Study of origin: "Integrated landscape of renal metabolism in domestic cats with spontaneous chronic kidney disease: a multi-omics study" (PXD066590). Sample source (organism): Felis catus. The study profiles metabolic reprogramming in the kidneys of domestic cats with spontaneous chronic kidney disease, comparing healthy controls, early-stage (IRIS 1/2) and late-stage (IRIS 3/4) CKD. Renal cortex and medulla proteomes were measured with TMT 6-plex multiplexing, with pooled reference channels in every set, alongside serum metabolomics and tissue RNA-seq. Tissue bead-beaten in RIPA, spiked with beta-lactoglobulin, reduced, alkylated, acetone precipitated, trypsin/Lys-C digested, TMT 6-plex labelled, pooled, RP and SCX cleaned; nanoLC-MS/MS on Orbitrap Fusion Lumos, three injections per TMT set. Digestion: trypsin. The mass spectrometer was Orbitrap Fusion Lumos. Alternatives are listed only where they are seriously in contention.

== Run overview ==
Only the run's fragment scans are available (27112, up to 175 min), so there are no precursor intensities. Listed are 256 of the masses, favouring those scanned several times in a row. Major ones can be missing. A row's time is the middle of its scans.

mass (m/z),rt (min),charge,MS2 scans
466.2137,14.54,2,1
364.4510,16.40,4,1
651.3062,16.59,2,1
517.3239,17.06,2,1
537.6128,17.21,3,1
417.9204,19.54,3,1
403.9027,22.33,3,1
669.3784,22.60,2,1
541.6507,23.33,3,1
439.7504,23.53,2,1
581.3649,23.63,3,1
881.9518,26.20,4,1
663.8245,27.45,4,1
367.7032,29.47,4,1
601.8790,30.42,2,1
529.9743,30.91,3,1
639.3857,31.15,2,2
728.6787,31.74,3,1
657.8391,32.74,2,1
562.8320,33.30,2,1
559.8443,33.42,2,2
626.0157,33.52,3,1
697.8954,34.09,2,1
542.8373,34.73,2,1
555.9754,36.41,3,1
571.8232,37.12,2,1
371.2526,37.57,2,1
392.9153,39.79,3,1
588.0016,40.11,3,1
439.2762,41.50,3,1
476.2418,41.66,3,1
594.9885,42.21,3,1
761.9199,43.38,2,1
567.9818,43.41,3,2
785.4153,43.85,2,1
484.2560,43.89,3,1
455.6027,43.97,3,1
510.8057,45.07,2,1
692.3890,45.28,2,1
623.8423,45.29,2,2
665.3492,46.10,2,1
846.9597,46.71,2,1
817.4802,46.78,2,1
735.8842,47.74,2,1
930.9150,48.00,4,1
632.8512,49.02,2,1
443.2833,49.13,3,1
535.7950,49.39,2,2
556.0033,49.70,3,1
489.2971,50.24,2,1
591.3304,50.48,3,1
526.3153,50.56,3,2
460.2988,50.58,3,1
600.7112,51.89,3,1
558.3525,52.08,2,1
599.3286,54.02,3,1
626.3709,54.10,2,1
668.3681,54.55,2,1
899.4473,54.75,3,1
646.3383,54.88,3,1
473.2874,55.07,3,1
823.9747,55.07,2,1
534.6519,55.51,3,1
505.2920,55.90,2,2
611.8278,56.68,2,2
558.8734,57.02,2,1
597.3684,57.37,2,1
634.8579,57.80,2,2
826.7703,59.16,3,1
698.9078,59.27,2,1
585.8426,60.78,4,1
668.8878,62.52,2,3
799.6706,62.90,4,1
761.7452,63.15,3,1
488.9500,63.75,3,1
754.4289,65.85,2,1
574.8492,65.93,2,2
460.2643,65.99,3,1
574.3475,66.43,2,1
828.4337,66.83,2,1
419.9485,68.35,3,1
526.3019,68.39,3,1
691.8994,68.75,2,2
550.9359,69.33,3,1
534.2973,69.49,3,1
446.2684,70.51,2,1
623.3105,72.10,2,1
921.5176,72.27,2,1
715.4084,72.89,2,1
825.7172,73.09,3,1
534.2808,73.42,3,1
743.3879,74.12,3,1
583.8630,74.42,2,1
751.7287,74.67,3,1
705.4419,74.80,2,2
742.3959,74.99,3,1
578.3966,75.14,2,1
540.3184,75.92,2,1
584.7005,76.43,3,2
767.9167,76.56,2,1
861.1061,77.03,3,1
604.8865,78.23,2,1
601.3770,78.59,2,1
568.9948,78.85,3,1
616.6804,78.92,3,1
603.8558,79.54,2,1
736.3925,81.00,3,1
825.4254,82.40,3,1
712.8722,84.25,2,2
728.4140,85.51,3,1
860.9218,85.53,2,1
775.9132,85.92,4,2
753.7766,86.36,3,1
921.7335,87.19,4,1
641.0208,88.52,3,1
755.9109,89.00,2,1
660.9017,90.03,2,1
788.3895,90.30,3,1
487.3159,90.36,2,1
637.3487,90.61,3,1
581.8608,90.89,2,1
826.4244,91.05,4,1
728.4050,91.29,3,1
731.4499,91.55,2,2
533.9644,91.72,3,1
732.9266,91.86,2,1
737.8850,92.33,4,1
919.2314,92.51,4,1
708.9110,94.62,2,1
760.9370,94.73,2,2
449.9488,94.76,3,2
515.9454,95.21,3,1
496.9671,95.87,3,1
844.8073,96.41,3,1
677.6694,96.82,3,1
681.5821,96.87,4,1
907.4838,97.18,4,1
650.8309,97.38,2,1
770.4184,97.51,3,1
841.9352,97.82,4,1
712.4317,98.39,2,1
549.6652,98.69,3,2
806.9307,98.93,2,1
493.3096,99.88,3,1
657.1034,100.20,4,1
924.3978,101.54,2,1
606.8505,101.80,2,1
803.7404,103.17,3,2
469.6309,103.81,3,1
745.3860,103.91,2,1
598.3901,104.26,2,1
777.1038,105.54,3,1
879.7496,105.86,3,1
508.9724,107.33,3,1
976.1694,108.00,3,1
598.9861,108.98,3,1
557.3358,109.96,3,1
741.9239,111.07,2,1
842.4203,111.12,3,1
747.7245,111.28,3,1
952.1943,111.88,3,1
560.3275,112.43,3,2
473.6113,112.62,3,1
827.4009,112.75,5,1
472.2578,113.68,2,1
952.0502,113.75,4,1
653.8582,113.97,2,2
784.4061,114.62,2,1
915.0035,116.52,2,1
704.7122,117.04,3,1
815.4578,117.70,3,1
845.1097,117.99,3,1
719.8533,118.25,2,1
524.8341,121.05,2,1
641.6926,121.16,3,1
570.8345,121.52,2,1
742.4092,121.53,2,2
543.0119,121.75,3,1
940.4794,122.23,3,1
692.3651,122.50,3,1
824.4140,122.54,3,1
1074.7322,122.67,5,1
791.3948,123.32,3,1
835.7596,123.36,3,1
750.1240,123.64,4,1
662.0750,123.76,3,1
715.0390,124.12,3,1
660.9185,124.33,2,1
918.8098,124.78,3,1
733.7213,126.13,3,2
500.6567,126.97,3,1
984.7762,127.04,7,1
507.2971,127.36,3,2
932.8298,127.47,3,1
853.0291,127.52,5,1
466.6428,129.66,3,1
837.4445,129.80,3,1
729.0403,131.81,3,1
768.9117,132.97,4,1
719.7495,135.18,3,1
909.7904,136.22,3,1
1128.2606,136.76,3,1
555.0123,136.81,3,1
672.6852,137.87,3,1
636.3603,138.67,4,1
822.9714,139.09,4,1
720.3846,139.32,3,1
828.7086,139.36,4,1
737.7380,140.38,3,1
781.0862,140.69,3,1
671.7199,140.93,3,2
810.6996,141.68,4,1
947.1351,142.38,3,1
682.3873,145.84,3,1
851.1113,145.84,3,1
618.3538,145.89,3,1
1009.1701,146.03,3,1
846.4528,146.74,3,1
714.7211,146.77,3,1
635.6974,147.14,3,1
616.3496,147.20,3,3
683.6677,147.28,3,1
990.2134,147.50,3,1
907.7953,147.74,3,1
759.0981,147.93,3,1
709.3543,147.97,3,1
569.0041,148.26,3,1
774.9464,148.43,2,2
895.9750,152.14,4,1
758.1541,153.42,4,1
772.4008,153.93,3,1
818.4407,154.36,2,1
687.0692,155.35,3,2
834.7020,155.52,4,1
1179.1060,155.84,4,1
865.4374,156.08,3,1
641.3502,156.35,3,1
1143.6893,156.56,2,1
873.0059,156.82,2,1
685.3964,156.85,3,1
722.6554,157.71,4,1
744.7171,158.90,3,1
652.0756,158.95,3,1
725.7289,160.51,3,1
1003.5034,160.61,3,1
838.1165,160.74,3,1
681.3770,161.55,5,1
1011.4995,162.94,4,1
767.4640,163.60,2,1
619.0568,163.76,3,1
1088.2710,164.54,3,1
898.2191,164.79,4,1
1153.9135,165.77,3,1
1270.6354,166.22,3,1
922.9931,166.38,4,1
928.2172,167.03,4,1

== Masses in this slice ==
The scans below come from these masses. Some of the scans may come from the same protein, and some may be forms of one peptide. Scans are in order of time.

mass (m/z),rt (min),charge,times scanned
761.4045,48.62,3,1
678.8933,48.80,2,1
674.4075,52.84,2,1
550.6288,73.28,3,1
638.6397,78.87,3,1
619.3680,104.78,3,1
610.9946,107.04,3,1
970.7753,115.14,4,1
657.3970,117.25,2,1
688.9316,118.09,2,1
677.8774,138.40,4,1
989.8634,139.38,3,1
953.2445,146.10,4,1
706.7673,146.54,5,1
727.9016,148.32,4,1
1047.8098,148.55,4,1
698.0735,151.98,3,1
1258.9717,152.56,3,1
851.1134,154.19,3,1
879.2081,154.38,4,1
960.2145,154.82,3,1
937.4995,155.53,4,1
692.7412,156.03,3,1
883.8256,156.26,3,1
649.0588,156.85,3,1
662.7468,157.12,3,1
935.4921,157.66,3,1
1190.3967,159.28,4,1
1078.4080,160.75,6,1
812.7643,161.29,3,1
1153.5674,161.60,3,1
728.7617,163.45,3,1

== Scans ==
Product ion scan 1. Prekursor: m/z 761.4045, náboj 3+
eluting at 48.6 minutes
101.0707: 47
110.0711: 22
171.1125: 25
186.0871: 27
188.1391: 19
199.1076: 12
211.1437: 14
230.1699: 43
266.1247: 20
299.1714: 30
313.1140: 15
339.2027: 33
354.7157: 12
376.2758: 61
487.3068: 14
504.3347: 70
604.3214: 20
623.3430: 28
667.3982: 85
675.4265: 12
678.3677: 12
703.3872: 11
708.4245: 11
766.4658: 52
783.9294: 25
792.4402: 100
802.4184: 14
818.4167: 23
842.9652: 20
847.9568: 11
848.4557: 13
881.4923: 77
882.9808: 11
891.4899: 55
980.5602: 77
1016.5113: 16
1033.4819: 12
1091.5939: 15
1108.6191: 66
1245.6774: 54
Assignments: 376.2758 [y1], 504.3347 [y2], 667.3982 [y3], 766.4658 [y4], 881.4923 [y5], 980.5602 [y6], 1108.6191 [y7], 1245.6774 [y8], 623.3430 [y8++], 792.4402 [y11++], 842.9652 [y12++], 891.4899 [y13++], 171.1125 [b2], 299.1714 [b3], 487.3068 [y2-NH3], 1091.5939 [y7-NH3], 678.3677 [y9-H2O++], 783.9294 [y11-NH3++], 882.9808 [y13-NH3++], 186.0871 [int GQ], 199.1076 [int PT], 211.1437 [int PL], 266.1247 [int QH], 339.2027 [int PLQ], 604.3214 [int PLQHQ], 703.3872 [int PLQHQV], 101.0707 [immonium Q], 110.0711 [immonium H], 230.1699 [cleaved tag]
Putative peptide: LGQSDPTPLQHQVDVYQK[TMT6plex]
Conf.: confident
Other candidates: n/a
Protein: Transketolase (TKT, A0ABI7YVR3)

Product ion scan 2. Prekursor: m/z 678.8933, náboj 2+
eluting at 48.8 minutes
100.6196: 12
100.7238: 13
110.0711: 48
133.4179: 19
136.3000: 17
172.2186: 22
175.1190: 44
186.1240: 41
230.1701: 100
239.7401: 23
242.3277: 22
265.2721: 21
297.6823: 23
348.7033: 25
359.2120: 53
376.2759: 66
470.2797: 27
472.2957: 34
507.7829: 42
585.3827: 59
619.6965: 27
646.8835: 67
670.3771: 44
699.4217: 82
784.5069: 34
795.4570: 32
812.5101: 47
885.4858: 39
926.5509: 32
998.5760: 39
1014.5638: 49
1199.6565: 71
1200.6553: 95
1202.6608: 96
Assignments: 175.1190 [y1], 885.4858 [y7], 998.5760 [y8], 359.2120 [b1], 472.2957 [b2], 585.3827 [b3], 699.4217 [b4], 812.5101 [b5], 926.5509 [b6], 670.3771 [p-NH3++], 230.1701 [cleaved tag]
Putative peptide: [TMT6plex]-EILNINQQR
Conf.: confident
Other candidates: n/a
Protein: Complement C2 (C2, A0ABI7YSI3)

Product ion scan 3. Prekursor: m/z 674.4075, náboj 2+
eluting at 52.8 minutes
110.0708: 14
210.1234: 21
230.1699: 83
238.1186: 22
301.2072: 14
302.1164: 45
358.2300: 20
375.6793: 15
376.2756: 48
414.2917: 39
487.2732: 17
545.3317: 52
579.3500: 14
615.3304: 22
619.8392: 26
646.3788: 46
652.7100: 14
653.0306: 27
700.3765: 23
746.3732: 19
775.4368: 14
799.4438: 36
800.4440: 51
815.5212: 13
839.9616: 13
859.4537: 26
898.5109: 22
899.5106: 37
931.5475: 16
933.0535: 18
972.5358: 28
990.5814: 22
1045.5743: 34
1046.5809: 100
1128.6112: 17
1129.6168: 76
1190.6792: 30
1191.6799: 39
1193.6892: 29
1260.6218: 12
Assignments: 376.2756 [y1], 990.5814 [y6], 358.2300 [b1], 487.2732 [b2], 615.3304 [b3], 746.3732 [b4], 859.4537 [b5], 972.5358 [b6], 230.1699 [cleaved tag]
Putative peptide: [TMT6plex]-QEQMLIK[TMT6plex]
Conf.: likely
Other candidates: n/a
Protein: Signal transducer and activator of transcription (STAT1, A0ABI7ZKF4), if the peptide is right

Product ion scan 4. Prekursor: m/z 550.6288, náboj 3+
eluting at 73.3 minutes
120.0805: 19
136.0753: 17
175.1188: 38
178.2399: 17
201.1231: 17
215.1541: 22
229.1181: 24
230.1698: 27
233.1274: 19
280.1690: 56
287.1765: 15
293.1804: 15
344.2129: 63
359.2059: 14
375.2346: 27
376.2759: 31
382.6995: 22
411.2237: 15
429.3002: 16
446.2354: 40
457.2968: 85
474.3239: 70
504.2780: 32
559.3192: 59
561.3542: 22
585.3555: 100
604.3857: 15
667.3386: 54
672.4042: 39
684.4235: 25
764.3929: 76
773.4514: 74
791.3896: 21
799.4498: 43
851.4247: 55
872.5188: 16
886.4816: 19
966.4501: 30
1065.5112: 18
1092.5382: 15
Assignments: 175.1188 [y1], 375.2346 [y3], 504.2780 [y4], 667.3386 [y5], 764.3929 [y6], 382.6995 [y6++], 851.4247 [y7], 966.4501 [y8], 1065.5112 [y9], 344.2129 [b1], 457.2968 [b2], 585.3555 [b3], 684.4235 [b4], 799.4498 [b5], 886.4816 [b6], 429.3002 [a2], 201.1231 [int IS], 136.0753 [immonium Y], 230.1698 [cleaved tag]
Putative peptide: [TMT6plex]-NIQVDSPYEISR
Conf.: confident
Other candidates: n/a
Protein: Dolichyl-diphosphooligosaccharide--protein glycosyltransferase subunit 1 (RPN1, A0ABI7X082)

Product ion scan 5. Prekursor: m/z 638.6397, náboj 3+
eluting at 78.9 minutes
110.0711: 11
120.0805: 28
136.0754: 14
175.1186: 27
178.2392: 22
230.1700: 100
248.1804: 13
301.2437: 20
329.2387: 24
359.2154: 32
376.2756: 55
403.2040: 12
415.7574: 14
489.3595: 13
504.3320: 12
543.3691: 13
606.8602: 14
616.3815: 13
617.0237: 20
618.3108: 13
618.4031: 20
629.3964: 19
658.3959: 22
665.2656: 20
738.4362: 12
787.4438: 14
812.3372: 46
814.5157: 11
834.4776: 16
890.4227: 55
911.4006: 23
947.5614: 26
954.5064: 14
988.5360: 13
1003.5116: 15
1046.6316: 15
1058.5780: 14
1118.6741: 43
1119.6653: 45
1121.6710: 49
Assignments: 175.1186 [y1], 665.2656 [y5], 812.3372 [y6], 911.4006 [y7], 329.2387 [b1], 618.3108 [b3], 890.4227 [b7], 1003.5116 [b8], 301.2437 [a1], 120.0805 [immonium F], 230.1700 [cleaved tag]
Putative peptide: [TMT6plex]-VC[Carbamidomethyl]EAGSGLVFSC[Carbamidomethyl]QDR
Conf.: confident
Other candidates: n/a
Protein: Nerve growth factor receptor (NGFR, A0ABI8A5A7)

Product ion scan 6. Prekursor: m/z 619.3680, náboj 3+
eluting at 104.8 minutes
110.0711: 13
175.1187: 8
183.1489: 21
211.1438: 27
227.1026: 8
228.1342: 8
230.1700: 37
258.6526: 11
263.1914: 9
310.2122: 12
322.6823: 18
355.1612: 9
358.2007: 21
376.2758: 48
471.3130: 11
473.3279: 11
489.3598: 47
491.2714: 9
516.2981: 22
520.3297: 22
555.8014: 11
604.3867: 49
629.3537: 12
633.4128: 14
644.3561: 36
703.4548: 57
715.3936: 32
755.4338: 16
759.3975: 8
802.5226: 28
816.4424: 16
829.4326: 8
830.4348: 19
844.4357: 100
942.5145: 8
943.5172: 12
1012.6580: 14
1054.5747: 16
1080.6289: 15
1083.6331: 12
Assignments: 376.2758 [y1], 489.3598 [y2], 604.3867 [y3], 703.4548 [y4], 802.5226 [y5], 1012.6580 [y7], 516.2981 [b3], 644.3561 [b4], 715.3936 [b5], 844.4357 [b6], 1054.5747 [b8], 816.4424 [a6], 183.1489 [int PL-CO], 211.1438 [int PL], 227.1026 [int EP], 310.2122 [int PLV], 230.1700 [cleaved tag]
Putative peptide: [TMT6plex]-TGQQAEPLVVDLK[TMT6plex]
Conf.: confident
Other candidates: n/a
Protein: PID domain-containing protein (DAB2, A0ABI8A4X8)

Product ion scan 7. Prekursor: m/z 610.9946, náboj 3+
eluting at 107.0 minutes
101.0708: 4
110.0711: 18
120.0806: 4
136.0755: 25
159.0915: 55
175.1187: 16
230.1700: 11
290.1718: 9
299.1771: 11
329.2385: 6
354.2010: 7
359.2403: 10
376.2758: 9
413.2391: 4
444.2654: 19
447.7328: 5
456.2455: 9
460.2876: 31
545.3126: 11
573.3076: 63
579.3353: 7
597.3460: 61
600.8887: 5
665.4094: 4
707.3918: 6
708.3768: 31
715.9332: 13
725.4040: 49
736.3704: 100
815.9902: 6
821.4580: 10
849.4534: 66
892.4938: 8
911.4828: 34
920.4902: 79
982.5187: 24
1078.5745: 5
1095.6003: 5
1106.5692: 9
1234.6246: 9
Assignments: 175.1187 [y1], 359.2403 [y3], 460.2876 [y4], 597.3460 [y5], 299.1771 [y5++], 725.4040 [y6], 911.4828 [y7], 456.2455 [y7++], 982.5187 [y8], 1095.6003 [y9], 329.2385 [b1], 444.2654 [b2], 573.3076 [b3], 736.3704 [b4], 849.4534 [b5], 920.4902 [b6], 1106.5692 [b7], 1234.6246 [b8], 579.3353 [y5-H2O], 290.1718 [y5-H2O++], 707.3918 [y6-H2O], 708.3768 [y6-NH3], 354.2010 [y6-H2O++], 447.7328 [y7-NH3++], 1078.5745 [y9-NH3], 545.3126 [a3], 821.4580 [a5], 892.4938 [a6], 101.0708 [immonium Q], 110.0711 [immonium H], 136.0755 [immonium Y], 159.0915 [immonium W], 230.1700 [cleaved tag]
Putative peptide: [TMT6plex]-VDEYLAWQHTALR
Conf.: confident
Other candidates: n/a
Protein: glutathione transferase (A0ABI7ZEY2)

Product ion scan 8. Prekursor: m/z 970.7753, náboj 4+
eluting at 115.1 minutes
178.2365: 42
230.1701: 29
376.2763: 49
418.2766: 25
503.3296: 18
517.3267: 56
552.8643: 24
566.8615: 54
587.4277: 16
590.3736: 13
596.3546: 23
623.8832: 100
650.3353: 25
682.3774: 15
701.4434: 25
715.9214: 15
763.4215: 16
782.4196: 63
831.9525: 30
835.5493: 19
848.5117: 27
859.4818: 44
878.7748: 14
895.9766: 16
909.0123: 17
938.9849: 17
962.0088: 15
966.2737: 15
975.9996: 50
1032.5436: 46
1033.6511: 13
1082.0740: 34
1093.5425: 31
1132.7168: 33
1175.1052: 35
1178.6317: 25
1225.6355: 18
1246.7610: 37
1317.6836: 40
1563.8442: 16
Assignments: 376.2763 [y1], 590.3736 [y3], 596.3546 [y6++], 682.3774 [y8++], 1563.8442 [y10], 782.4196 [y10++], 831.9525 [y11++], 895.9766 [y12++], 975.9996 [y13++], 1032.5436 [y14++], 1082.0740 [y15++], 1175.1052 [y17++], 1225.6355 [y18++], 1317.6836 [y20++], 878.7748 [y20+++], 587.4277 [b1], 835.5493 [b3], 418.2766 [b3++], 1033.6511 [b5], 517.3267 [b5++], 1132.7168 [b6], 566.8615 [b6++], 1246.7610 [b7], 623.8832 [b7++], 715.9214 [b9++], 859.4818 [b12++], 909.0123 [b13++], 966.2737 [p-H2O++++], 230.1701 [cleaved tag]
Putative peptide: [TMT6plex]-K[TMT6plex]TFPTVNPSTGEVIC[Carbamidomethyl]QVAEGDK[TMT6plex]EDVDK[TMT6plex]
Conf.: confident
Other candidates: n/a
Protein: Aldehyde dehydrogenase domain-containing protein (ALDH2, A0ABI8ADG5)

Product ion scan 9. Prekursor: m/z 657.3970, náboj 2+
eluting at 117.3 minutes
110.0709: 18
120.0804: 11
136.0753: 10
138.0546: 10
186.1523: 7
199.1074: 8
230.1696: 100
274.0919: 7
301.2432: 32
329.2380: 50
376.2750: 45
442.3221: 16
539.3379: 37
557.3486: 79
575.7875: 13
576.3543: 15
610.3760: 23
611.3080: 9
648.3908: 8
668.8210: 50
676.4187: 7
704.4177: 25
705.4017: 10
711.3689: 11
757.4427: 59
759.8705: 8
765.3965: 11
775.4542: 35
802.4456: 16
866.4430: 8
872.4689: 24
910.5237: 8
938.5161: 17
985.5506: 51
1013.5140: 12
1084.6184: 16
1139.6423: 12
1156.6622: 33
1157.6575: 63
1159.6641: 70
Assignments: 376.2750 [y1], 539.3379 [y2], 610.3760 [y3], 757.4427 [y4], 872.4689 [y5], 985.5506 [y6], 329.2380 [b1], 442.3221 [b2], 557.3486 [b3], 704.4177 [b4], 775.4542 [b5], 938.5161 [b6], 301.2432 [a1], 676.4187 [a4], 910.5237 [a6], 648.3908 [p-H2O++], 120.0804 [immonium F], 136.0753 [immonium Y], 230.1696 [cleaved tag]
Putative peptide: [TMT6plex]-VLDFAYK[TMT6plex]
Conf.: confident
Other candidates: n/a
Protein: Malic enzyme (ME3, A0ABI7YKI8)

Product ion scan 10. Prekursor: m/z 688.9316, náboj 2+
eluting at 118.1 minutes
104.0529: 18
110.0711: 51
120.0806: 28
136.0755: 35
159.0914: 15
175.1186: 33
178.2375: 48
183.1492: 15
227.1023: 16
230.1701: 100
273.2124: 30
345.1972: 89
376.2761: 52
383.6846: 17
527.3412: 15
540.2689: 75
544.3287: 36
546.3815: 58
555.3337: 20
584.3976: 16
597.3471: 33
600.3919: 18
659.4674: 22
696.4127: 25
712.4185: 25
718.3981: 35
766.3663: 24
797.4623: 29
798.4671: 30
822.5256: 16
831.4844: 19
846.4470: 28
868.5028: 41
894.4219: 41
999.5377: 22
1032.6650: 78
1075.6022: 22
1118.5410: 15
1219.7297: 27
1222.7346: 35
Assignments: 376.2761 [y1], 546.3815 [y3], 659.4674 [y4], 822.5256 [y5], 1032.6650 [y7], 345.1972 [b1], 555.3337 [b3], 718.3981 [b4], 831.4844 [b5], 527.3412 [a3], 136.0755 [immonium Y], 230.1701 [cleaved tag]
Putative peptide: [TMT6plex]-DPLYIGLK[TMT6plex]
Conf.: confident
Other candidates: n/a
Protein: Malic enzyme (ME3, A0ABI7YKI8)

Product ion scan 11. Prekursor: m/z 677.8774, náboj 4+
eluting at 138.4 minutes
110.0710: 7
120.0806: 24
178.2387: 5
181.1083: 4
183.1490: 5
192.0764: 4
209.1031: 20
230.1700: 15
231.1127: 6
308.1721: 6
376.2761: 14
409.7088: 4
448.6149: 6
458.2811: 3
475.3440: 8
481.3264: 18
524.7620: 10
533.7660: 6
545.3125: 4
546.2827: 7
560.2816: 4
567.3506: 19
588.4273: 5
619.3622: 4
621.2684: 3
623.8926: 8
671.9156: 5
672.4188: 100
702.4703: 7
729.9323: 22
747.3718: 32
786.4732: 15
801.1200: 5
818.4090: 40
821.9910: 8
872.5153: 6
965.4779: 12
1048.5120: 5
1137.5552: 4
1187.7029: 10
Assignments: 376.2761 [y1], 475.3440 [y2], 481.3264 [y4++], 567.3506 [y6++], 623.8926 [y7++], 672.4188 [y8++], 448.6149 [y8+++], 729.9323 [y9++], 786.4732 [y10++], 821.9910 [y11++], 872.5153 [y12++], 458.2811 [b2], 545.3125 [b3], 747.3718 [b5], 818.4090 [b6], 965.4779 [b7], 1137.5552 [b9], 1048.5120 [b8-H2O], 120.0806 [immonium F], 230.1700 [cleaved tag]
Putative peptide: [TMT6plex]-DISSDAFTALDPLGDK[TMT6plex]EVK[TMT6plex]
Conf.: confident
Other candidates: n/a
Protein: PID domain-containing protein (DAB2, A0ABI8A4X8)

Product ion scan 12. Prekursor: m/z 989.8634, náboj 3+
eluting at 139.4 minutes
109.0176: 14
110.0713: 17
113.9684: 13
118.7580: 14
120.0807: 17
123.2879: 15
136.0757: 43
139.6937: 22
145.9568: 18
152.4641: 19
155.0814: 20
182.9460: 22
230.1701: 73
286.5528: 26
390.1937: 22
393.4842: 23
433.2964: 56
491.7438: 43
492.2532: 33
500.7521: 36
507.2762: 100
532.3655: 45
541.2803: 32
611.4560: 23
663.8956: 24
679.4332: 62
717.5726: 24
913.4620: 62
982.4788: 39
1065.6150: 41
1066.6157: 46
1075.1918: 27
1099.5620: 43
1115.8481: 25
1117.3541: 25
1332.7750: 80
Assignments: 663.8956 [y10++], 390.1937 [b1], 913.4620 [b7], 230.1701 [cleaved tag]
Putative peptide: [TMT6plex]-C[Carbamidomethyl]GANALPDRVSEAAGLEASLPWPK[TMT6plex]
Conf.: unlikely
Other candidates: [TMT6plex]-K[TMT6plex]LYDSAFHPDTGDK[TMT6plex]M[Oxidation]NVIGR - unlikely; [TMT6plex]-IDIAAILC[Carbamidomethyl]AEAGRGFGGSK[TMT6plex]C[Carbamidomethyl]SLSR - unlikely
Another sequence also explains some of the peaks.
Protein: CMP/dCMP-type deaminase domain-containing protein (AICDA, A0ABI7Y1N4), if the peptide is right

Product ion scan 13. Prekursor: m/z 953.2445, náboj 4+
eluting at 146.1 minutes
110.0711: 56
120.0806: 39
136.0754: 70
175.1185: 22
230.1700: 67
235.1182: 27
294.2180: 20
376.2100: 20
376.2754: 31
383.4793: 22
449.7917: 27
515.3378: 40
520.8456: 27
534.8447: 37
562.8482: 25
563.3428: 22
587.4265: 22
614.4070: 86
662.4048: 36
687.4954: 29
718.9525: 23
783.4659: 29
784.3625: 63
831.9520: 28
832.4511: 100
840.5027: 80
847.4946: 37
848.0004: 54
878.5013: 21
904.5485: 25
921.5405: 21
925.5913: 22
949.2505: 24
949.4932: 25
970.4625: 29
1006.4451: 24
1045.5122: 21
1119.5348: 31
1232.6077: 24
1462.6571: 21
Assignments: 175.1185 [y1], 784.3625 [y6], 970.4625 [y8], 1232.6077 [y10], 587.4265 [b1], 294.2180 [b1++], 449.7917 [b4++], 534.8447 [b6++], 662.4048 [b9++], 718.9525 [b10++], 783.4659 [b11++], 847.4946 [b12++], 110.0711 [immonium H], 120.0806 [immonium F], 136.0754 [immonium Y], 230.1700 [cleaved tag], 848.0004 [b12++ isotope]
Putative peptide: [TMT6plex]-K[TMT6plex]VPDGLPSALEQLYLEHNN[Deamidated]VYSVPDSYFR
Conf.: likely
Other candidates: [TMT6plex]-K[TMT6plex]VPDGLPSALEQLYLEHN[Deamidated]NVYSVPDSYFR - unlikely; [TMT6plex]-K[TMT6plex]VPDGLPSALEQLYLEHNNVYSVPDSYFR isolated at M+1 - unlikely
The extra dalton could be deamidation or an isotope peak.
Protein: Fibromodulin (FMOD, A0ABI7XST2)

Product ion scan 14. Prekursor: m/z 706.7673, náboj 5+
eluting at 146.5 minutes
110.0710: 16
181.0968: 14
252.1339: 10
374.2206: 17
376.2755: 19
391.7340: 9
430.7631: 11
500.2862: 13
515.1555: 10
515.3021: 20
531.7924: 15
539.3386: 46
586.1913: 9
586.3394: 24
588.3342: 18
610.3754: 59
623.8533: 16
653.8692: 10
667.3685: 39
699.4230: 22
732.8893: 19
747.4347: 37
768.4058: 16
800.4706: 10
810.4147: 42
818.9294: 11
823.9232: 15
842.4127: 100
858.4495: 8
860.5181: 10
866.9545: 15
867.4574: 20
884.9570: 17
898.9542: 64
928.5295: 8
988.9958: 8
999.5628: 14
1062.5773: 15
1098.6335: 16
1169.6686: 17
Assignments: 376.2755 [y1], 539.3386 [y2], 610.3754 [y3], 747.4347 [y4], 374.2206 [y4++], 860.5181 [y5], 430.7631 [y5++], 1062.5773 [y7], 531.7924 [y7++], 588.3342 [y8++], 623.8533 [y9++], 667.3685 [y10++], 732.8893 [y11++], 768.4058 [y12++], 818.9294 [y13++], 867.4574 [y14++], 515.3021 [b3], 586.3394 [b4], 699.4230 [b5], 800.4706 [b6], 928.5295 [b7], 999.5628 [b8], 1098.6335 [b9], 1169.6686 [b10], 653.8692 [b11++], 842.4127 [b14++], 898.9542 [b15++], 810.4147 [y13-NH3++], 858.4495 [y14-H2O++], 988.9958 [b17-H2O++], 515.1555 [int HM[Oxidation]DD], 110.0710 [immonium H]
Putative peptide: [TMT6plex]-VADALTQAVAHM[Oxidation]DDLPTAMSALSDLHAYK[TMT6plex]
Conf.: confident
Other candidates: n/a
Protein: Hemoglobin subunit alpha (HBA, P07405) (or a close relative)

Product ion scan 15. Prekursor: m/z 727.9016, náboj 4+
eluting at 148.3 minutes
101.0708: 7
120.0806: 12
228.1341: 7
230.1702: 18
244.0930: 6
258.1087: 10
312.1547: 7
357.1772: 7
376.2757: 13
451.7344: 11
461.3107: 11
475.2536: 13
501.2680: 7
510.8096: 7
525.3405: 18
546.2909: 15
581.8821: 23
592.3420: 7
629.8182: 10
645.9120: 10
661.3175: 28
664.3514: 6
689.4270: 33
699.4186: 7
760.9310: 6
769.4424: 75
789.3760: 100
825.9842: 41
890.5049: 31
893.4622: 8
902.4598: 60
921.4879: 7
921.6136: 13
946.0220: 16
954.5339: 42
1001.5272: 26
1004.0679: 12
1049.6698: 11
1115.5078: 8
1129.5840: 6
Assignments: 376.2757 [y1], 921.6136 [y4], 461.3107 [y4++], 1049.6698 [y5], 525.3405 [y5++], 581.8821 [y6++], 645.9120 [y7++], 689.4270 [y8++], 769.4424 [y9++], 825.9842 [y10++], 890.5049 [y11++], 954.5339 [y12++], 1004.0679 [y13++], 475.2536 [b2], 546.2909 [b3], 661.3175 [b4], 789.3760 [b5], 902.4598 [b6], 1001.5272 [b7], 1129.5840 [b8], 760.9310 [y9-NH3++], 946.0220 [y12-NH3++], 228.1341 [int VQ], 244.0930 [int DQ], 258.1087 [int QE], 357.1772 [int DQI], 101.0708 [immonium Q], 230.1702 [cleaved tag]
Putative peptide: [TMT6plex]-NMADQIVQEIC[Carbamidomethyl]SQIQSTK[TMT6plex]K[TMT6plex]
Conf.: confident
Other candidates: n/a
Protein: Transketolase (TKT, A0ABI7YVR3)

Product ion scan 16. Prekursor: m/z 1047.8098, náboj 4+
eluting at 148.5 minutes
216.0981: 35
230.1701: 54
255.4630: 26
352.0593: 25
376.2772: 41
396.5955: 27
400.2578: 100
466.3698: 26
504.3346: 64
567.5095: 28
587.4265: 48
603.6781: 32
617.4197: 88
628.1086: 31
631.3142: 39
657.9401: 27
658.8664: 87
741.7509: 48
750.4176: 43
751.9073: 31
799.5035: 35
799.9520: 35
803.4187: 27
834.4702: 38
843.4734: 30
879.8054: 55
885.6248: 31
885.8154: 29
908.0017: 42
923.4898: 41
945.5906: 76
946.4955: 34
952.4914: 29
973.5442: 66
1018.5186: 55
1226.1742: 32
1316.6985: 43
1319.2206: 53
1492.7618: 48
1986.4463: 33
Assignments: 376.2772 [y1], 504.3346 [y2], 617.4197 [y3], 945.5906 [y7], 587.4265 [b1], 799.5035 [b3], 400.2578 [b3++], 658.8664 [b7++], 751.9073 [b8++], 741.7509 [b12+++], 1226.1742 [b14++], 1319.2206 [b16++], 879.8054 [b16+++], 923.4898 [b17+++], 952.4914 [b18+++], 1492.7618 [b19++], 1316.6985 [y10-NH3], 216.0981 [int GSA], 230.1701 [cleaved tag]
Putative peptide: [TMT6plex]-K[TMT6plex]PDQPYEWLSYK[TMT6plex]EVADMSEC[Carbamidomethyl]VGSALIQK[TMT6plex]
Conf.: confident
Other candidates: n/a
Protein: Long-chain-fatty-acid--CoA ligase (ACSL1, A0ABI7X0R7)

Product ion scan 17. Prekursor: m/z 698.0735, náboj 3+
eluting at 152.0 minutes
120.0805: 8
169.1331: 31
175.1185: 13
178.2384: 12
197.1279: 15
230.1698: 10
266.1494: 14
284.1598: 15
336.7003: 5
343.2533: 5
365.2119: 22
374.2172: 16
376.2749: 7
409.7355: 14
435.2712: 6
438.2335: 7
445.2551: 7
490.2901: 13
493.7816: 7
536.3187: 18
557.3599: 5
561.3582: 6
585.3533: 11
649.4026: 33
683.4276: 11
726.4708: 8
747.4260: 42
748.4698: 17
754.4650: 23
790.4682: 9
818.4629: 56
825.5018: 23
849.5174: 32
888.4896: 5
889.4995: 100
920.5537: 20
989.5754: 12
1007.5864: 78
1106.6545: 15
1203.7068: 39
Assignments: 175.1185 [y1], 435.2712 [y3], 536.3187 [y4], 649.4026 [y5], 748.4698 [y6], 849.5174 [y7], 920.5537 [y8], 1007.5864 [y9], 1106.6545 [y10], 1203.7068 [y11], 343.2533 [b1], 490.2901 [b2], 747.4260 [b5], 818.4629 [b6], 889.4995 [b7], 989.5754 [y9-H2O], 683.4276 [b5-CH4SO], 754.4650 [b6-CH4SO], 825.5018 [b7-CH4SO], 561.3582 [a3], 790.4682 [a6], 169.1331 [int PV-CO], 197.1279 [int PV], 266.1494 [int PVS-H2O], 284.1598 [int PVS], 120.0805 [immonium F], 230.1698 [cleaved tag]
Putative peptide: [TMT6plex]-LM[Oxidation]VTGAAPVSATVLTFLR
Conf.: confident
Other candidates: n/a
Protein: Long-chain-fatty-acid--CoA ligase (ACSL1, A0ABI7X0R7)

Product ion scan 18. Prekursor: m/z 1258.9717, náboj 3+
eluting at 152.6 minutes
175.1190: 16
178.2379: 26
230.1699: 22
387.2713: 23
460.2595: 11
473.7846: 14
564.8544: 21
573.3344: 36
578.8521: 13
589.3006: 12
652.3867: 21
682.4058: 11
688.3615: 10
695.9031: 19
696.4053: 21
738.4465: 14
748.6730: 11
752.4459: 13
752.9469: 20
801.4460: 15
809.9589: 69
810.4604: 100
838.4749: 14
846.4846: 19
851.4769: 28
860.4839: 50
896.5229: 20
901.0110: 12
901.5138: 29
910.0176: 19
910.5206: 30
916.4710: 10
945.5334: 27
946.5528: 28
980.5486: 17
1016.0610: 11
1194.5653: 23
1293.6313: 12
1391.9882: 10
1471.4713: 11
Assignments: 175.1190 [y1], 387.2713 [y3], 573.3344 [y5], 688.3615 [y6], 801.4460 [y7], 916.4710 [y8], 1194.5653 [y10], 1293.6313 [y11], 460.2595 [b2], 589.3006 [b3], 946.5528 [b4], 473.7846 [b4++], 578.8521 [b6++], 652.3867 [b7++], 695.9031 [b8++], 752.4459 [b9++], 809.9589 [b10++], 860.4839 [b11++], 910.0176 [b12++], 945.5334 [b13++], 851.4769 [b11-H2O++], 901.0110 [b12-H2O++], 1016.0610 [b15-NH3++], 230.1699 [cleaved tag], 696.4053 [b8++ isotope], 752.9469 [b9++ isotope], 810.4604 [b10++ isotope], 910.5206 [b12++ isotope]
Putative peptide: [TMT6plex]-TEEK[TMT6plex]PIFSLDTVASAESMSVYDDIDADVLR
Conf.: confident
Other candidates: n/a
Protein: ATP synthase subunit gamma (ATP5F1C, A0ABI7YGW2)

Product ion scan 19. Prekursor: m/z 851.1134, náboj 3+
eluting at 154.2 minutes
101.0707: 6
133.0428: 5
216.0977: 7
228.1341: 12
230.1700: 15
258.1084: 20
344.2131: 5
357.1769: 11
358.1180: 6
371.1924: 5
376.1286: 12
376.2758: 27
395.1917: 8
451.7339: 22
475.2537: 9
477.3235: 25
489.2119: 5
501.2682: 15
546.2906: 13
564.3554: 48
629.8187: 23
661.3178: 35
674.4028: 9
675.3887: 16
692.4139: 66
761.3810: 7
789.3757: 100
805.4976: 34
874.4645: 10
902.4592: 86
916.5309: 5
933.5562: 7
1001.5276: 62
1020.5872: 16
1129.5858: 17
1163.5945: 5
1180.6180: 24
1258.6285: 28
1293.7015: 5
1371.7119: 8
Relative to scan 15, the neutral mass is about 357.26 Da lighter. The peaks in common include scan 15's b2, b3, b4, b5, b6, b7, b8 and y1. Moved by the same mass: scan 15's y4 to 564.3554 (y3 here), y5 to 692.4139 (y4 here).
Assignments: 376.2758 [y1], 477.3235 [y2], 564.3554 [y3], 692.4139 [y4], 805.4976 [y5], 933.5562 [y6], 1020.5872 [y7], 1180.6180 [y8], 1293.7015 [y9], 344.2131 [b1], 475.2537 [b2], 546.2906 [b3], 661.3178 [b4], 789.3757 [b5], 902.4592 [b6], 1001.5276 [b7], 1129.5858 [b8], 1258.6285 [b9], 1371.7119 [b10], 674.4028 [y4-H2O], 675.3887 [y4-NH3], 916.5309 [y6-NH3], 1163.5945 [y8-NH3], 761.3810 [a5], 874.4645 [a6], 216.0977 [int SQ], 228.1341 [int VQ], 258.1084 [int QE], 357.1769 [int DQI], 358.1180 [int C[Carbamidomethyl]SQ-H2O], 371.1924 [int QEI], 376.1286 [int C[Carbamidomethyl]SQ], 489.2119 [int IC[Carbamidomethyl]SQ], 101.0707 [immonium Q], 133.0428 [immonium C(cam)], 230.1700 [cleaved tag]
Putative peptide: [TMT6plex]-NMADQIVQEIC[Carbamidomethyl]SQIQSTK[TMT6plex]
Conf.: confident
Other candidates: n/a
Protein: Transketolase (TKT, A0ABI7YVR3)

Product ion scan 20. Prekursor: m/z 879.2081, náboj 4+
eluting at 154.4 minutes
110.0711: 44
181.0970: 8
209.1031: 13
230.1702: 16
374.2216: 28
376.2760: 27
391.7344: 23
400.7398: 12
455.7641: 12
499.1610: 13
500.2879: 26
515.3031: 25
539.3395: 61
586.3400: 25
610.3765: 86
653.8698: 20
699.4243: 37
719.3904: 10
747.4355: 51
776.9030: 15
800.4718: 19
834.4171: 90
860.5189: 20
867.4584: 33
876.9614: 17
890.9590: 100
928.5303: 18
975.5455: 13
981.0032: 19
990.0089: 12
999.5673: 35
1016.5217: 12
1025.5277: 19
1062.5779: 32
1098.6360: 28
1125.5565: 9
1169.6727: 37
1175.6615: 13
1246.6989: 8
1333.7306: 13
Against scan 14, the neutral mass is about 16.00 Da lighter. The peaks in common include that scan's y1, y2, y3, y4, y4++, y5, y7 and y14++. Moved by the same mass, divided by the ion's charge: that scan's b14++ to 834.4171, b15++ to 890.9590.
Assignments: 376.2760 [y1], 539.3395 [y2], 610.3765 [y3], 747.4355 [y4], 374.2216 [y4++], 860.5189 [y5], 975.5455 [y6], 1062.5779 [y7], 1175.6615 [y8], 1246.6989 [y9], 1333.7306 [y10], 867.4584 [y14++], 515.3031 [b3], 586.3400 [b4], 699.4243 [b5], 800.4718 [b6], 928.5303 [b7], 999.5673 [b8], 1098.6360 [b9], 1169.6727 [b10], 653.8698 [b11++], 719.3904 [b12++], 776.9030 [b13++], 834.4171 [b14++], 890.9590 [b15++], 990.0089 [b17++], 1025.5277 [b18++], 981.0032 [b17-H2O++], 1016.5217 [b18-H2O++], 1125.5565 [b20-H2O++], 209.1031 [int AH], 499.1610 [int HMDD], 110.0711 [immonium H], 230.1702 [cleaved tag]
Putative peptide: [TMT6plex]-VADALTQAVAHMDDLPTAMSALSDLHAYK[TMT6plex]
Conf.: confident
Other candidates: n/a
Protein: Hemoglobin subunit alpha (HBA, P07405) (or a close relative)

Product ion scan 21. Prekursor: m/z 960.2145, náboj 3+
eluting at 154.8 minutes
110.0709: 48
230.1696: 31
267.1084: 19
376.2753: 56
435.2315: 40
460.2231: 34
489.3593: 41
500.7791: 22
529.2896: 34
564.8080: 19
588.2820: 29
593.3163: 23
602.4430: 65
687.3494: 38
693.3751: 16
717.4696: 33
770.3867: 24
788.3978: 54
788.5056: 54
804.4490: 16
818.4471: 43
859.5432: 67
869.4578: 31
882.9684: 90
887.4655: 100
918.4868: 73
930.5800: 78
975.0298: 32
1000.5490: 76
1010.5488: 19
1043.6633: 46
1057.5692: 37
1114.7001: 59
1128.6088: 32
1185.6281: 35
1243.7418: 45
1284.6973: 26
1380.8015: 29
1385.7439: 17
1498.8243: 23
Assignments: 376.2753 [y1], 489.3593 [y2], 602.4430 [y3], 717.4696 [y4], 788.5056 [y5], 859.5432 [y6], 930.5800 [y7], 1043.6633 [y8], 1114.7001 [y9], 1243.7418 [y10], 1380.8015 [y11], 460.2231 [b2], 588.2820 [b3], 687.3494 [b4], 788.3978 [b5], 887.4655 [b6], 1000.5490 [b7], 1057.5692 [b8], 1128.6088 [b9], 1185.6281 [b10], 1284.6973 [b11], 1385.7439 [b12], 1498.8243 [b13], 818.4471 [b14++], 882.9684 [b15++], 918.4868 [b16++], 975.0298 [b17++], 1010.5488 [b18++], 770.3867 [b5-H2O], 869.4578 [b6-H2O], 267.1084 [int HE], 110.0709 [immonium H], 230.1696 [cleaved tag]
Putative peptide: [TMT6plex]-DDQVTVIGAGVTLHEALAAADLLK[TMT6plex]
Conf.: confident
Other candidates: n/a
Protein: Transketolase (TKT, A0ABI7YVR3)

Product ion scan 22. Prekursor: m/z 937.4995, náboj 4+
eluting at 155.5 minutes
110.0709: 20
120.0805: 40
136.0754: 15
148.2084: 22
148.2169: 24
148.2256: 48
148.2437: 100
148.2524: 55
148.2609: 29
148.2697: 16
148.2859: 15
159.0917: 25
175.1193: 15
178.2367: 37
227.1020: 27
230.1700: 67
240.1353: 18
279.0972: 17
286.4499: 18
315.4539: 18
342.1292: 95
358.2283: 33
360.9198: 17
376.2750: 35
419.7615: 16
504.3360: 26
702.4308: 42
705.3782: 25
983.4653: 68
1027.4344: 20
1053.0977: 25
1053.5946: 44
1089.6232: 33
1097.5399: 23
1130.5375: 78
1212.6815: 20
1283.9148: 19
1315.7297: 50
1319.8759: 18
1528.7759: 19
Assignments: 376.2750 [y1], 504.3360 [y2], 702.4308 [y4], 1053.0977 [y19++], 358.2283 [b1], 705.3782 [b4], 983.4653 [b6], 1130.5375 [b7], 240.1353 [int APA], 342.1292 [int PED], 110.0709 [immonium H], 120.0805 [immonium F], 136.0754 [immonium Y], 230.1700 [cleaved tag], 1053.5946 [y19++ isotope]
Putative peptide: [TMT6plex]-QPYSYDFPEDVAPALGASLSHLLGATNPTQK[TMT6plex] isolated at M+1
Conf.: probable
Other candidates: n/a
Protein: Complement C2 (C2, A0ABI7YSI3)

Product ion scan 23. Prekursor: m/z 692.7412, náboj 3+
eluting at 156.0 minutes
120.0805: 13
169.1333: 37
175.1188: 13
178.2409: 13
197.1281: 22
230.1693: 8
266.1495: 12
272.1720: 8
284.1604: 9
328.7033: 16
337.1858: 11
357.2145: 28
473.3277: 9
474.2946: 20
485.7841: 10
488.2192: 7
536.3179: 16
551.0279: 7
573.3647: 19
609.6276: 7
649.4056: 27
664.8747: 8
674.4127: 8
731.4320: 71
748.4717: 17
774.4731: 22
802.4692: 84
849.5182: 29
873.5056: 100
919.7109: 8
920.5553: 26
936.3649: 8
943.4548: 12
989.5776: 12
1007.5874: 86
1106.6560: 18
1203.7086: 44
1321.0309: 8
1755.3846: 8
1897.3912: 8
Against scan 17, the neutral mass is about 16.00 Da lighter. Shared peaks include that scan's y4, y5, y6, y7, y8, y9, y10 and y11. Moved by the same mass: that scan's b2 to 474.2946, b5 to 731.4320, b6 to 802.4692, b7 to 873.5056.
Assignments: 175.1188 [y1], 536.3179 [y4], 649.4056 [y5], 748.4717 [y6], 849.5182 [y7], 920.5553 [y8], 1007.5874 [y9], 1106.6560 [y10], 1203.7086 [y11], 474.2946 [b2], 573.3647 [b3], 674.4127 [b4], 731.4320 [b5], 802.4692 [b6], 873.5056 [b7], 989.5776 [y9-H2O], 774.4731 [a6], 169.1333 [int PV-CO], 197.1281 [int PV], 266.1495 [int PVS-H2O], 284.1604 [int PVS], 120.0805 [immonium F], 230.1693 [cleaved tag]
Putative peptide: [TMT6plex]-LMVTGAAPVSATVLTFLR
Conf.: confident
Other candidates: n/a
Protein: Long-chain-fatty-acid--CoA ligase (ACSL1, A0ABI7X0R7)

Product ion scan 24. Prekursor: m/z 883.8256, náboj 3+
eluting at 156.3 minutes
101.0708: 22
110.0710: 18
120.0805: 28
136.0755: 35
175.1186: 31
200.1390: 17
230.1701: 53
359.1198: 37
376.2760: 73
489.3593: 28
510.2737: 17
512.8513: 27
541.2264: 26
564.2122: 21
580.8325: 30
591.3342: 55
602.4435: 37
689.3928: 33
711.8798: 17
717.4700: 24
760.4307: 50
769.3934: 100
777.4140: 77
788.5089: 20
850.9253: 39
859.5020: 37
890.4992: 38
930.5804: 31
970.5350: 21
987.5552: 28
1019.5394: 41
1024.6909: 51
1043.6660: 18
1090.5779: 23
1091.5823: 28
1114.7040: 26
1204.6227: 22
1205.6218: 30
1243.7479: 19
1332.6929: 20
Against scan 21, this peptide measures about 229.17 Da lighter. Shared peaks include that scan's y2, y3, y4, y5, y7, y8, y9 and y10. Shifted by that mass: that scan's b3 to 359.1198.
Assignments: 376.2760 [y1], 489.3593 [y2], 602.4435 [y3], 717.4700 [y4], 788.5089 [y5], 930.5804 [y7], 1043.6660 [y8], 1114.7040 [y9], 1243.7479 [y10], 359.1198 [b3], 541.2264 [b5-H2O], 101.0708 [immonium Q], 110.0710 [immonium H], 230.1701 [cleaved tag]
Putative peptide: DDQVTVIGAGVTLHEALAAADLLK[TMT6plex]
Conf.: probable
Other candidates: n/a
Protein: Transketolase (TKT, A0ABI7YVR3)

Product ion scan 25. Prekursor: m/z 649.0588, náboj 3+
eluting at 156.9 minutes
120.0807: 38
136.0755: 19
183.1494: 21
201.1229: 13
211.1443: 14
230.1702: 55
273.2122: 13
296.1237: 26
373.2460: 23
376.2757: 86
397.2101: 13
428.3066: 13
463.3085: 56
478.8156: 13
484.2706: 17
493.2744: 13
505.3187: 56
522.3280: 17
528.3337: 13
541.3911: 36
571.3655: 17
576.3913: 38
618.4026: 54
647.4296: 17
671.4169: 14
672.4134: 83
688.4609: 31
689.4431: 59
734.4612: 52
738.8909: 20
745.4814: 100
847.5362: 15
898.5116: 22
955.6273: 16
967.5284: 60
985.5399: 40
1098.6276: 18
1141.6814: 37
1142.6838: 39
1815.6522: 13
Assignments: 376.2757 [y1], 463.3085 [y2], 576.3913 [y3], 647.4296 [y4], 734.4612 [y5], 571.3655 [b3], 672.4134 [b4], 898.5116 [b6], 985.5399 [b7], 1098.6276 [b8], 967.5284 [b7-H2O], 230.1702 [cleaved tag]
Putative peptide: [TMT6plex]-VEITPESILSALSK[TMT6plex]
Conf.: confident
Other candidates: n/a
Protein: CID domain-containing protein (RPRD2, A0ABI7ZPU2)

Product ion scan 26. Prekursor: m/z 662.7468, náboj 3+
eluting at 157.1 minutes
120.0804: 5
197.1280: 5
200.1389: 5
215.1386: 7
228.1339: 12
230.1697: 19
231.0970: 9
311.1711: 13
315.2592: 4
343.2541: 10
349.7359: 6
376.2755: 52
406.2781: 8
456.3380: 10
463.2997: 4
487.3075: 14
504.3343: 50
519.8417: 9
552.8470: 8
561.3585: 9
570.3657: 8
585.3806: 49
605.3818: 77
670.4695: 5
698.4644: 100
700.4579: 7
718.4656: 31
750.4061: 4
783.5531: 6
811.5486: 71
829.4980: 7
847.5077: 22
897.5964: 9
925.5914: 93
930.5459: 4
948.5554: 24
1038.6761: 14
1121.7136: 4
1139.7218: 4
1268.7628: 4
Assignments: 376.2755 [y1], 504.3343 [y2], 605.3818 [y3], 718.4656 [y4], 847.5077 [y5], 948.5554 [y6], 343.2541 [b1], 456.3380 [b2], 585.3806 [b3], 698.4644 [b4], 811.5486 [b5], 925.5914 [b6], 1038.6761 [b7], 1139.7218 [b8], 1268.7628 [b9], 487.3075 [y2-NH3], 700.4579 [y4-H2O], 829.4980 [y5-H2O], 930.5459 [y6-H2O], 1121.7136 [b8-H2O], 315.2592 [a1], 670.4695 [a4], 783.5531 [a5], 897.5964 [a6], 197.1280 [int IT-H2O], 200.1389 [int LN-CO], 215.1386 [int IT], 228.1339 [int LN], 231.0970 [int TE], 230.1697 [cleaved tag]
Putative peptide: [TMT6plex]-IIELLNITELTQK[TMT6plex]
Conf.: confident
Other candidates: n/a
Protein: Signal transducer and activator of transcription (STAT1, A0ABI7ZKF4)

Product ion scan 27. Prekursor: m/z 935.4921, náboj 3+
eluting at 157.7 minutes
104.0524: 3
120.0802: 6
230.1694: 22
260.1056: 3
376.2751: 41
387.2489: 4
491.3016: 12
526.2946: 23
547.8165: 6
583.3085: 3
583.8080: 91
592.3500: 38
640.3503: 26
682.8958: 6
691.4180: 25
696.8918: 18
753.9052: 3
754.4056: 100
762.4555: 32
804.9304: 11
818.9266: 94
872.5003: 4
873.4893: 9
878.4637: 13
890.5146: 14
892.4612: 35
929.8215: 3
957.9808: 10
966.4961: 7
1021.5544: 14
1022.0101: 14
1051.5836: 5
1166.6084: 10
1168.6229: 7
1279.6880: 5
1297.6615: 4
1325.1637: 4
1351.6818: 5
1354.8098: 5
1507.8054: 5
Assignments: 376.2751 [y1], 491.3016 [y2], 592.3500 [y3], 691.4180 [y4], 762.4555 [y5], 890.5146 [y6], 1021.5544 [y7], 1168.6229 [y8], 1297.6615 [y9], 387.2489 [b3++], 1051.5836 [b5], 526.2946 [b5++], 1166.6084 [b6], 583.8080 [b6++], 1279.6880 [b7], 640.3503 [b7++], 696.8918 [b8++], 1507.8054 [b9], 754.4056 [b9++], 818.9266 [b10++], 892.4612 [b11++], 957.9808 [b12++], 1022.0101 [b13++], 872.5003 [y6-H2O], 873.4893 [y6-NH3], 929.8215 [p-NH3+++], 260.1056 [int MQ], 104.0524 [immonium M], 120.0802 [immonium F], 230.1694 [cleaved tag]
Putative peptide: [TMT6plex]-GK[TMT6plex]EYDDLLDEFMQAVTDK[TMT6plex]
Conf.: confident
Other candidates: n/a
Protein: Malic enzyme (ME3, A0ABI7YKI8)

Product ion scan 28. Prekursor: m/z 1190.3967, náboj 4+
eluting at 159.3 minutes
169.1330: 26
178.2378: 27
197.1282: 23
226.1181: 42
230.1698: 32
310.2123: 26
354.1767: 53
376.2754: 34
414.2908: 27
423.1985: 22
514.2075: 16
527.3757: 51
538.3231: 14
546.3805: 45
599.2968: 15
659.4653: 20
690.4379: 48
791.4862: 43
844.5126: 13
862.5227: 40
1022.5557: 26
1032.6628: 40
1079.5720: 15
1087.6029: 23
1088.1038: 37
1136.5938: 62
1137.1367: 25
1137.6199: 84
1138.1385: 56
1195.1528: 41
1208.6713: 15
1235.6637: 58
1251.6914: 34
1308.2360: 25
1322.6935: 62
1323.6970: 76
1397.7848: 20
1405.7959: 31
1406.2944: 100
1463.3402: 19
Relative to scan 10, the neutral mass is about 3381.71 Da heavier. The peaks in common include that scan's y1, y3, y4 and y7.
Assignments: 376.2754 [y1], 546.3805 [y3], 659.4653 [y4], 1032.6628 [y7], 1087.6029 [y17++], 1137.1367 [y18++], 1405.7959 [y23++], 414.2908 [b2], 527.3757 [b3], 690.4379 [b4], 791.4862 [b5], 862.5227 [b6], 1022.5557 [b7], 1079.5720 [b8], 1136.5938 [b9], 1235.6637 [b10], 1322.6935 [b11], 844.5126 [b6-H2O], 169.1330 [int PV-CO], 197.1282 [int PV], 226.1181 [int PQ], 310.2123 [int LPV], 354.1767 [int PQQ], 514.2075 [int PQQC[Carbamidomethyl]], 538.3231 [int PVLLD], 230.1698 [cleaved tag], 1088.1038 [y17++ isotope], 1323.6970 [b11 isotope], 1406.2944 [y23++ isotope]
Putative peptide: [TMT6plex]-LALYTAC[Carbamidomethyl]GGVSPQQC[Carbamidomethyl]LPVLLDVGTNNEELLRDPLYIGLK[TMT6plex]
Conf.: probable
Other candidates: n/a
Protein: Malic enzyme (ME3, A0ABI7YKI8)

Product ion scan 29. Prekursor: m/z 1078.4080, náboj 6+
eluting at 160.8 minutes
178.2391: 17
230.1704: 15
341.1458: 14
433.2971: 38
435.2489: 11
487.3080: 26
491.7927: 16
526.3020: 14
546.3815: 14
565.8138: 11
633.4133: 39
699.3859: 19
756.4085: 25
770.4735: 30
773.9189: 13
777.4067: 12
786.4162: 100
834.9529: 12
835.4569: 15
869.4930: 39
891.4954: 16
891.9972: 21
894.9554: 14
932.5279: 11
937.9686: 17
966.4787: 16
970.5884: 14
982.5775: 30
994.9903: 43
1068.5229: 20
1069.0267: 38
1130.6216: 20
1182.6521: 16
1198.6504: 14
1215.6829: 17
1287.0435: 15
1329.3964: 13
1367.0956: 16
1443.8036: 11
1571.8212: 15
Assignments: nothing assigned
Putative peptide: unidentified

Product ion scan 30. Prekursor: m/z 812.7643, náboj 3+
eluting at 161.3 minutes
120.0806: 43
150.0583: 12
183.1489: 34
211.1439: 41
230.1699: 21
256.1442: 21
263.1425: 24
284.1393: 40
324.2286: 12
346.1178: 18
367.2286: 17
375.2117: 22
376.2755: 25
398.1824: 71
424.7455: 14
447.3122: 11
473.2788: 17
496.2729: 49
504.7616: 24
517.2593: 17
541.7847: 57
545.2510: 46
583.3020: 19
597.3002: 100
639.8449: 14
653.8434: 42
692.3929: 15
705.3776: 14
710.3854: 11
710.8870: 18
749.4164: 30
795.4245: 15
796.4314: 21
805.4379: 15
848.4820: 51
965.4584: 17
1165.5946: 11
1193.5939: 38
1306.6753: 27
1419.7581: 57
Assignments: 150.0583 [y1], 263.1425 [y2], 473.2788 [y4], 367.2286 [b1], 496.2729 [b2], 692.3929 [b4], 749.4164 [b5], 375.2117 [b5++], 848.4820 [b6], 424.7455 [b6++], 504.7616 [b7++], 1193.5939 [b9], 597.3002 [b9++], 1306.6753 [b10], 653.8434 [b10++], 1419.7581 [b11], 710.3854 [b11++], 1165.5946 [a9], 183.1489 [int IP-CO], 211.1439 [int IP], 256.1442 [int PW-CO], 284.1393 [int PW], 324.2286 [int IIP], 346.1178 [int C[Carbamidomethyl]GQ], 398.1824 [int PWN], 545.2510 [int PWNF], 120.0806 [immonium F], 230.1699 [cleaved tag], 710.8870 [b11++ isotope]
Putative peptide: [TMT6plex]-HEPVGVC[Carbamidomethyl]GQIIPWNFPLLM
Conf.: confident
Other candidates: n/a
Protein: Aldehyde dehydrogenase domain-containing protein (ALDH2, A0ABI8ADG5)

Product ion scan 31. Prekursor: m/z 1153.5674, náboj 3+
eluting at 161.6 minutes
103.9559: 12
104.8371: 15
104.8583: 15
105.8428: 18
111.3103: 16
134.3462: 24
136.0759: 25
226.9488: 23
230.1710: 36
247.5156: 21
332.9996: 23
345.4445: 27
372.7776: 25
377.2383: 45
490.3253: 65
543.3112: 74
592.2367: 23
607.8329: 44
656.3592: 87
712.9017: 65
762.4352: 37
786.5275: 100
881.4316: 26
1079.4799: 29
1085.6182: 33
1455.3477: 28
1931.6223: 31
Assignments: 1085.6182 [b8], 543.3112 [b8++], 607.8329 [b9++], 656.3592 [b10++], 712.9017 [b11++], 762.4352 [b12++], 136.0759 [immonium Y], 230.1710 [cleaved tag]
Putative peptide: [TMT6plex]-RSVLLDGDEPLVYFYDDVTTMYEGFQR isolated at M+1
Conf.: possible
Other candidates: n/a
Protein: Long-chain-fatty-acid--CoA ligase (ACSL1, A0ABI7X0R7), if the peptide is right

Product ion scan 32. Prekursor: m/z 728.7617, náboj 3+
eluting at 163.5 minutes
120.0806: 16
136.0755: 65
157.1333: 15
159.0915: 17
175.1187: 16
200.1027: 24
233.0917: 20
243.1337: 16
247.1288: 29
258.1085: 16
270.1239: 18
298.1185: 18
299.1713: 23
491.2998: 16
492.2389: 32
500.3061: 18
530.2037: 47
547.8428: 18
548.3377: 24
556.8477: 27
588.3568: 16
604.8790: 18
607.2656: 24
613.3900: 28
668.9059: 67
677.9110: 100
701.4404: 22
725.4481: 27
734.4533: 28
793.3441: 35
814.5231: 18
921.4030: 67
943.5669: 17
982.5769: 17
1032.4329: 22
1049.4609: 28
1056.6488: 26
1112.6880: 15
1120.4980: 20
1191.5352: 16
Assignments: 247.1288 [y2], 200.1027 [b2], 299.1713 [b3], 500.3061 [b7++], 1112.6880 [b8], 556.8477 [b8++], 613.3900 [b9++], 677.9110 [b10++], 734.4533 [b11++], 982.5769 [b7-NH3], 491.2998 [b7-H2O++], 547.8428 [b8-H2O++], 548.3377 [b8-NH3++], 604.8790 [b9-NH3++], 668.9059 [b10-H2O++], 725.4481 [b11-H2O++], 243.1337 [int EL], 588.3568 [int TK[TMT6plex]E], 701.4404 [int ITK[TMT6plex]E]
Putative peptide: QAVITK[TMT6plex]ELIEIISGAAALD
Conf.: probable
Other candidates: n/a
Protein: ATP synthase subunit gamma (ATP5F1C, A0ABI7YGW2)

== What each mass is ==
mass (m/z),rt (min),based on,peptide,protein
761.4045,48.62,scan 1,LGQSDPTPLQHQVDVYQK[TMT6plex],TKT
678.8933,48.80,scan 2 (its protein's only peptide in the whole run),[TMT6plex]-EILNINQQR,Complement C2 (A0ABI7YSI3) (rests on one peptide)
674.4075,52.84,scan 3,[TMT6plex]-QEQMLIK[TMT6plex] (uncertain),"STAT1, if the peptide is right"
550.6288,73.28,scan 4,[TMT6plex]-NIQVDSPYEISR,RPN1
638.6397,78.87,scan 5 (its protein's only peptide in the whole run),[TMT6plex]-VC[Carbamidomethyl]EAGSGLVFSC[Carbamidomethyl]QDR,NGFR (rests on one peptide)
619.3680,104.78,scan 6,[TMT6plex]-TGQQAEPLVVDLK[TMT6plex],DAB2
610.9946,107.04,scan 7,[TMT6plex]-VDEYLAWQHTALR,glutathione transferase (A0ABI7ZEY2)
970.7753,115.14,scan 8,[TMT6plex]-K[TMT6plex]TFPTVNPSTGEVIC[Carbamidomethyl]QVAEGDK[TMT6plex]EDVDK[TMT6plex],ALDH2
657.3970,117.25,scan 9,[TMT6plex]-VLDFAYK[TMT6plex],ME3
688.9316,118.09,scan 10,[TMT6plex]-DPLYIGLK[TMT6plex],ME3
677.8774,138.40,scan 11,[TMT6plex]-DISSDAFTALDPLGDK[TMT6plex]EVK[TMT6plex],DAB2
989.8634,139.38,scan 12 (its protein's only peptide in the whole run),[TMT6plex]-C[Carbamidomethyl]GANALPDRVSEAAGLEASLPWPK[TMT6plex] (only a guess),"AICDA, if the peptide is right (rests on one peptide)"
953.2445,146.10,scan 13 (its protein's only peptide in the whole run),[TMT6plex]-K[TMT6plex]VPDGLPSALEQLYLEHNN[Deamidated]VYSVPDSYFR (uncertain),FMOD (rests on one peptide)
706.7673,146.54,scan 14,[TMT6plex]-VADALTQAVAHM[Oxidation]DDLPTAMSALSDLHAYK[TMT6plex],HBA (or a close relative)
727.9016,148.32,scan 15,[TMT6plex]-NMADQIVQEIC[Carbamidomethyl]SQIQSTK[TMT6plex]K[TMT6plex],TKT
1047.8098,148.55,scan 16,[TMT6plex]-K[TMT6plex]PDQPYEWLSYK[TMT6plex]EVADMSEC[Carbamidomethyl]VGSALIQK[TMT6plex],ACSL1
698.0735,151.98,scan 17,[TMT6plex]-LM[Oxidation]VTGAAPVSATVLTFLR,ACSL1
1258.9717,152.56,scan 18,[TMT6plex]-TEEK[TMT6plex]PIFSLDTVASAESMSVYDDIDADVLR,ATP5F1C
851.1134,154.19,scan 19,[TMT6plex]-NMADQIVQEIC[Carbamidomethyl]SQIQSTK[TMT6plex],TKT
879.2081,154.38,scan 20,[TMT6plex]-VADALTQAVAHMDDLPTAMSALSDLHAYK[TMT6plex],HBA (or a close relative)
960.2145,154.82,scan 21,[TMT6plex]-DDQVTVIGAGVTLHEALAAADLLK[TMT6plex],TKT
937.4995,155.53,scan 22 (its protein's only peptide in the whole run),[TMT6plex]-QPYSYDFPEDVAPALGASLSHLLGATNPTQK[TMT6plex] isolated at M+1,Complement C2 (A0ABI7YSI3) (rests on one peptide)
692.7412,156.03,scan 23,[TMT6plex]-LMVTGAAPVSATVLTFLR,ACSL1
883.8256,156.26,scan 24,DDQVTVIGAGVTLHEALAAADLLK[TMT6plex],TKT
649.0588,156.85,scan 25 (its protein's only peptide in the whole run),[TMT6plex]-VEITPESILSALSK[TMT6plex],RPRD2 (rests on one peptide)
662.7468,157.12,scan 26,[TMT6plex]-IIELLNITELTQK[TMT6plex],STAT1
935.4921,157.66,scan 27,[TMT6plex]-GK[TMT6plex]EYDDLLDEFMQAVTDK[TMT6plex],ME3
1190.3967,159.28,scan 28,[TMT6plex]-LALYTAC[Carbamidomethyl]GGVSPQQC[Carbamidomethyl]LPVLLDVGTNNEELLRDPLYIGLK[TMT6plex],ME3
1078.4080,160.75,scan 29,unknown,-
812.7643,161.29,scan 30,[TMT6plex]-HEPVGVC[Carbamidomethyl]GQIIPWNFPLLM,ALDH2
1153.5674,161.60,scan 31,[TMT6plex]-RSVLLDGDEPLVYFYDDVTTMYEGFQR isolated at M+1 (uncertain),"ACSL1, if the peptide is right"
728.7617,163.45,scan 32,QAVITK[TMT6plex]ELIEIISGAAALD,ATP5F1C

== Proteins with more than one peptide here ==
- Scans 1, 15, 19, 21 and 24: 4 peptides of Transketolase (TKT, A0ABI7YVR3). These scans cover residues 250-267, 328-346 and 563-586 of its 686 residues.
- Scans 2 and 22: 2 peptides of Complement C2 (C2, A0ABI7YSI3). These scans cover residues 419-449 and 607-615 of its 964 residues.
- Scans 6 and 11: 2 peptides of PID domain-containing protein (DAB2, A0ABI8A4X8). These scans cover residues 151-163 and 631-649 of its 769 residues.
- Scans 8 and 30: 2 peptides of Aldehyde dehydrogenase domain-containing protein (ALDH2, A0ABI8ADG5). These scans cover residues 52-78 and 173-191 of its 596 residues.
- Scans 9, 10, 27 and 28: 4 peptides of Malic enzyme (ME3, A0ABI7YKI8). These scans cover residues 307-345, 351-368 and 650-656 of its 702 residues.
- Scans 16, 17 and 23: 2 peptides of Long-chain-fatty-acid--CoA ligase (ACSL1, A0ABI7X0R7). These scans cover residues 113-140 and 456-473 of its 724 residues. Scan 31 may belong here too.
- Scans 18 and 32: 2 peptides of ATP synthase subunit gamma (ATP5F1C, A0ABI7YGW2). These scans cover residues 198-227 and 280-298 of its 298 residues.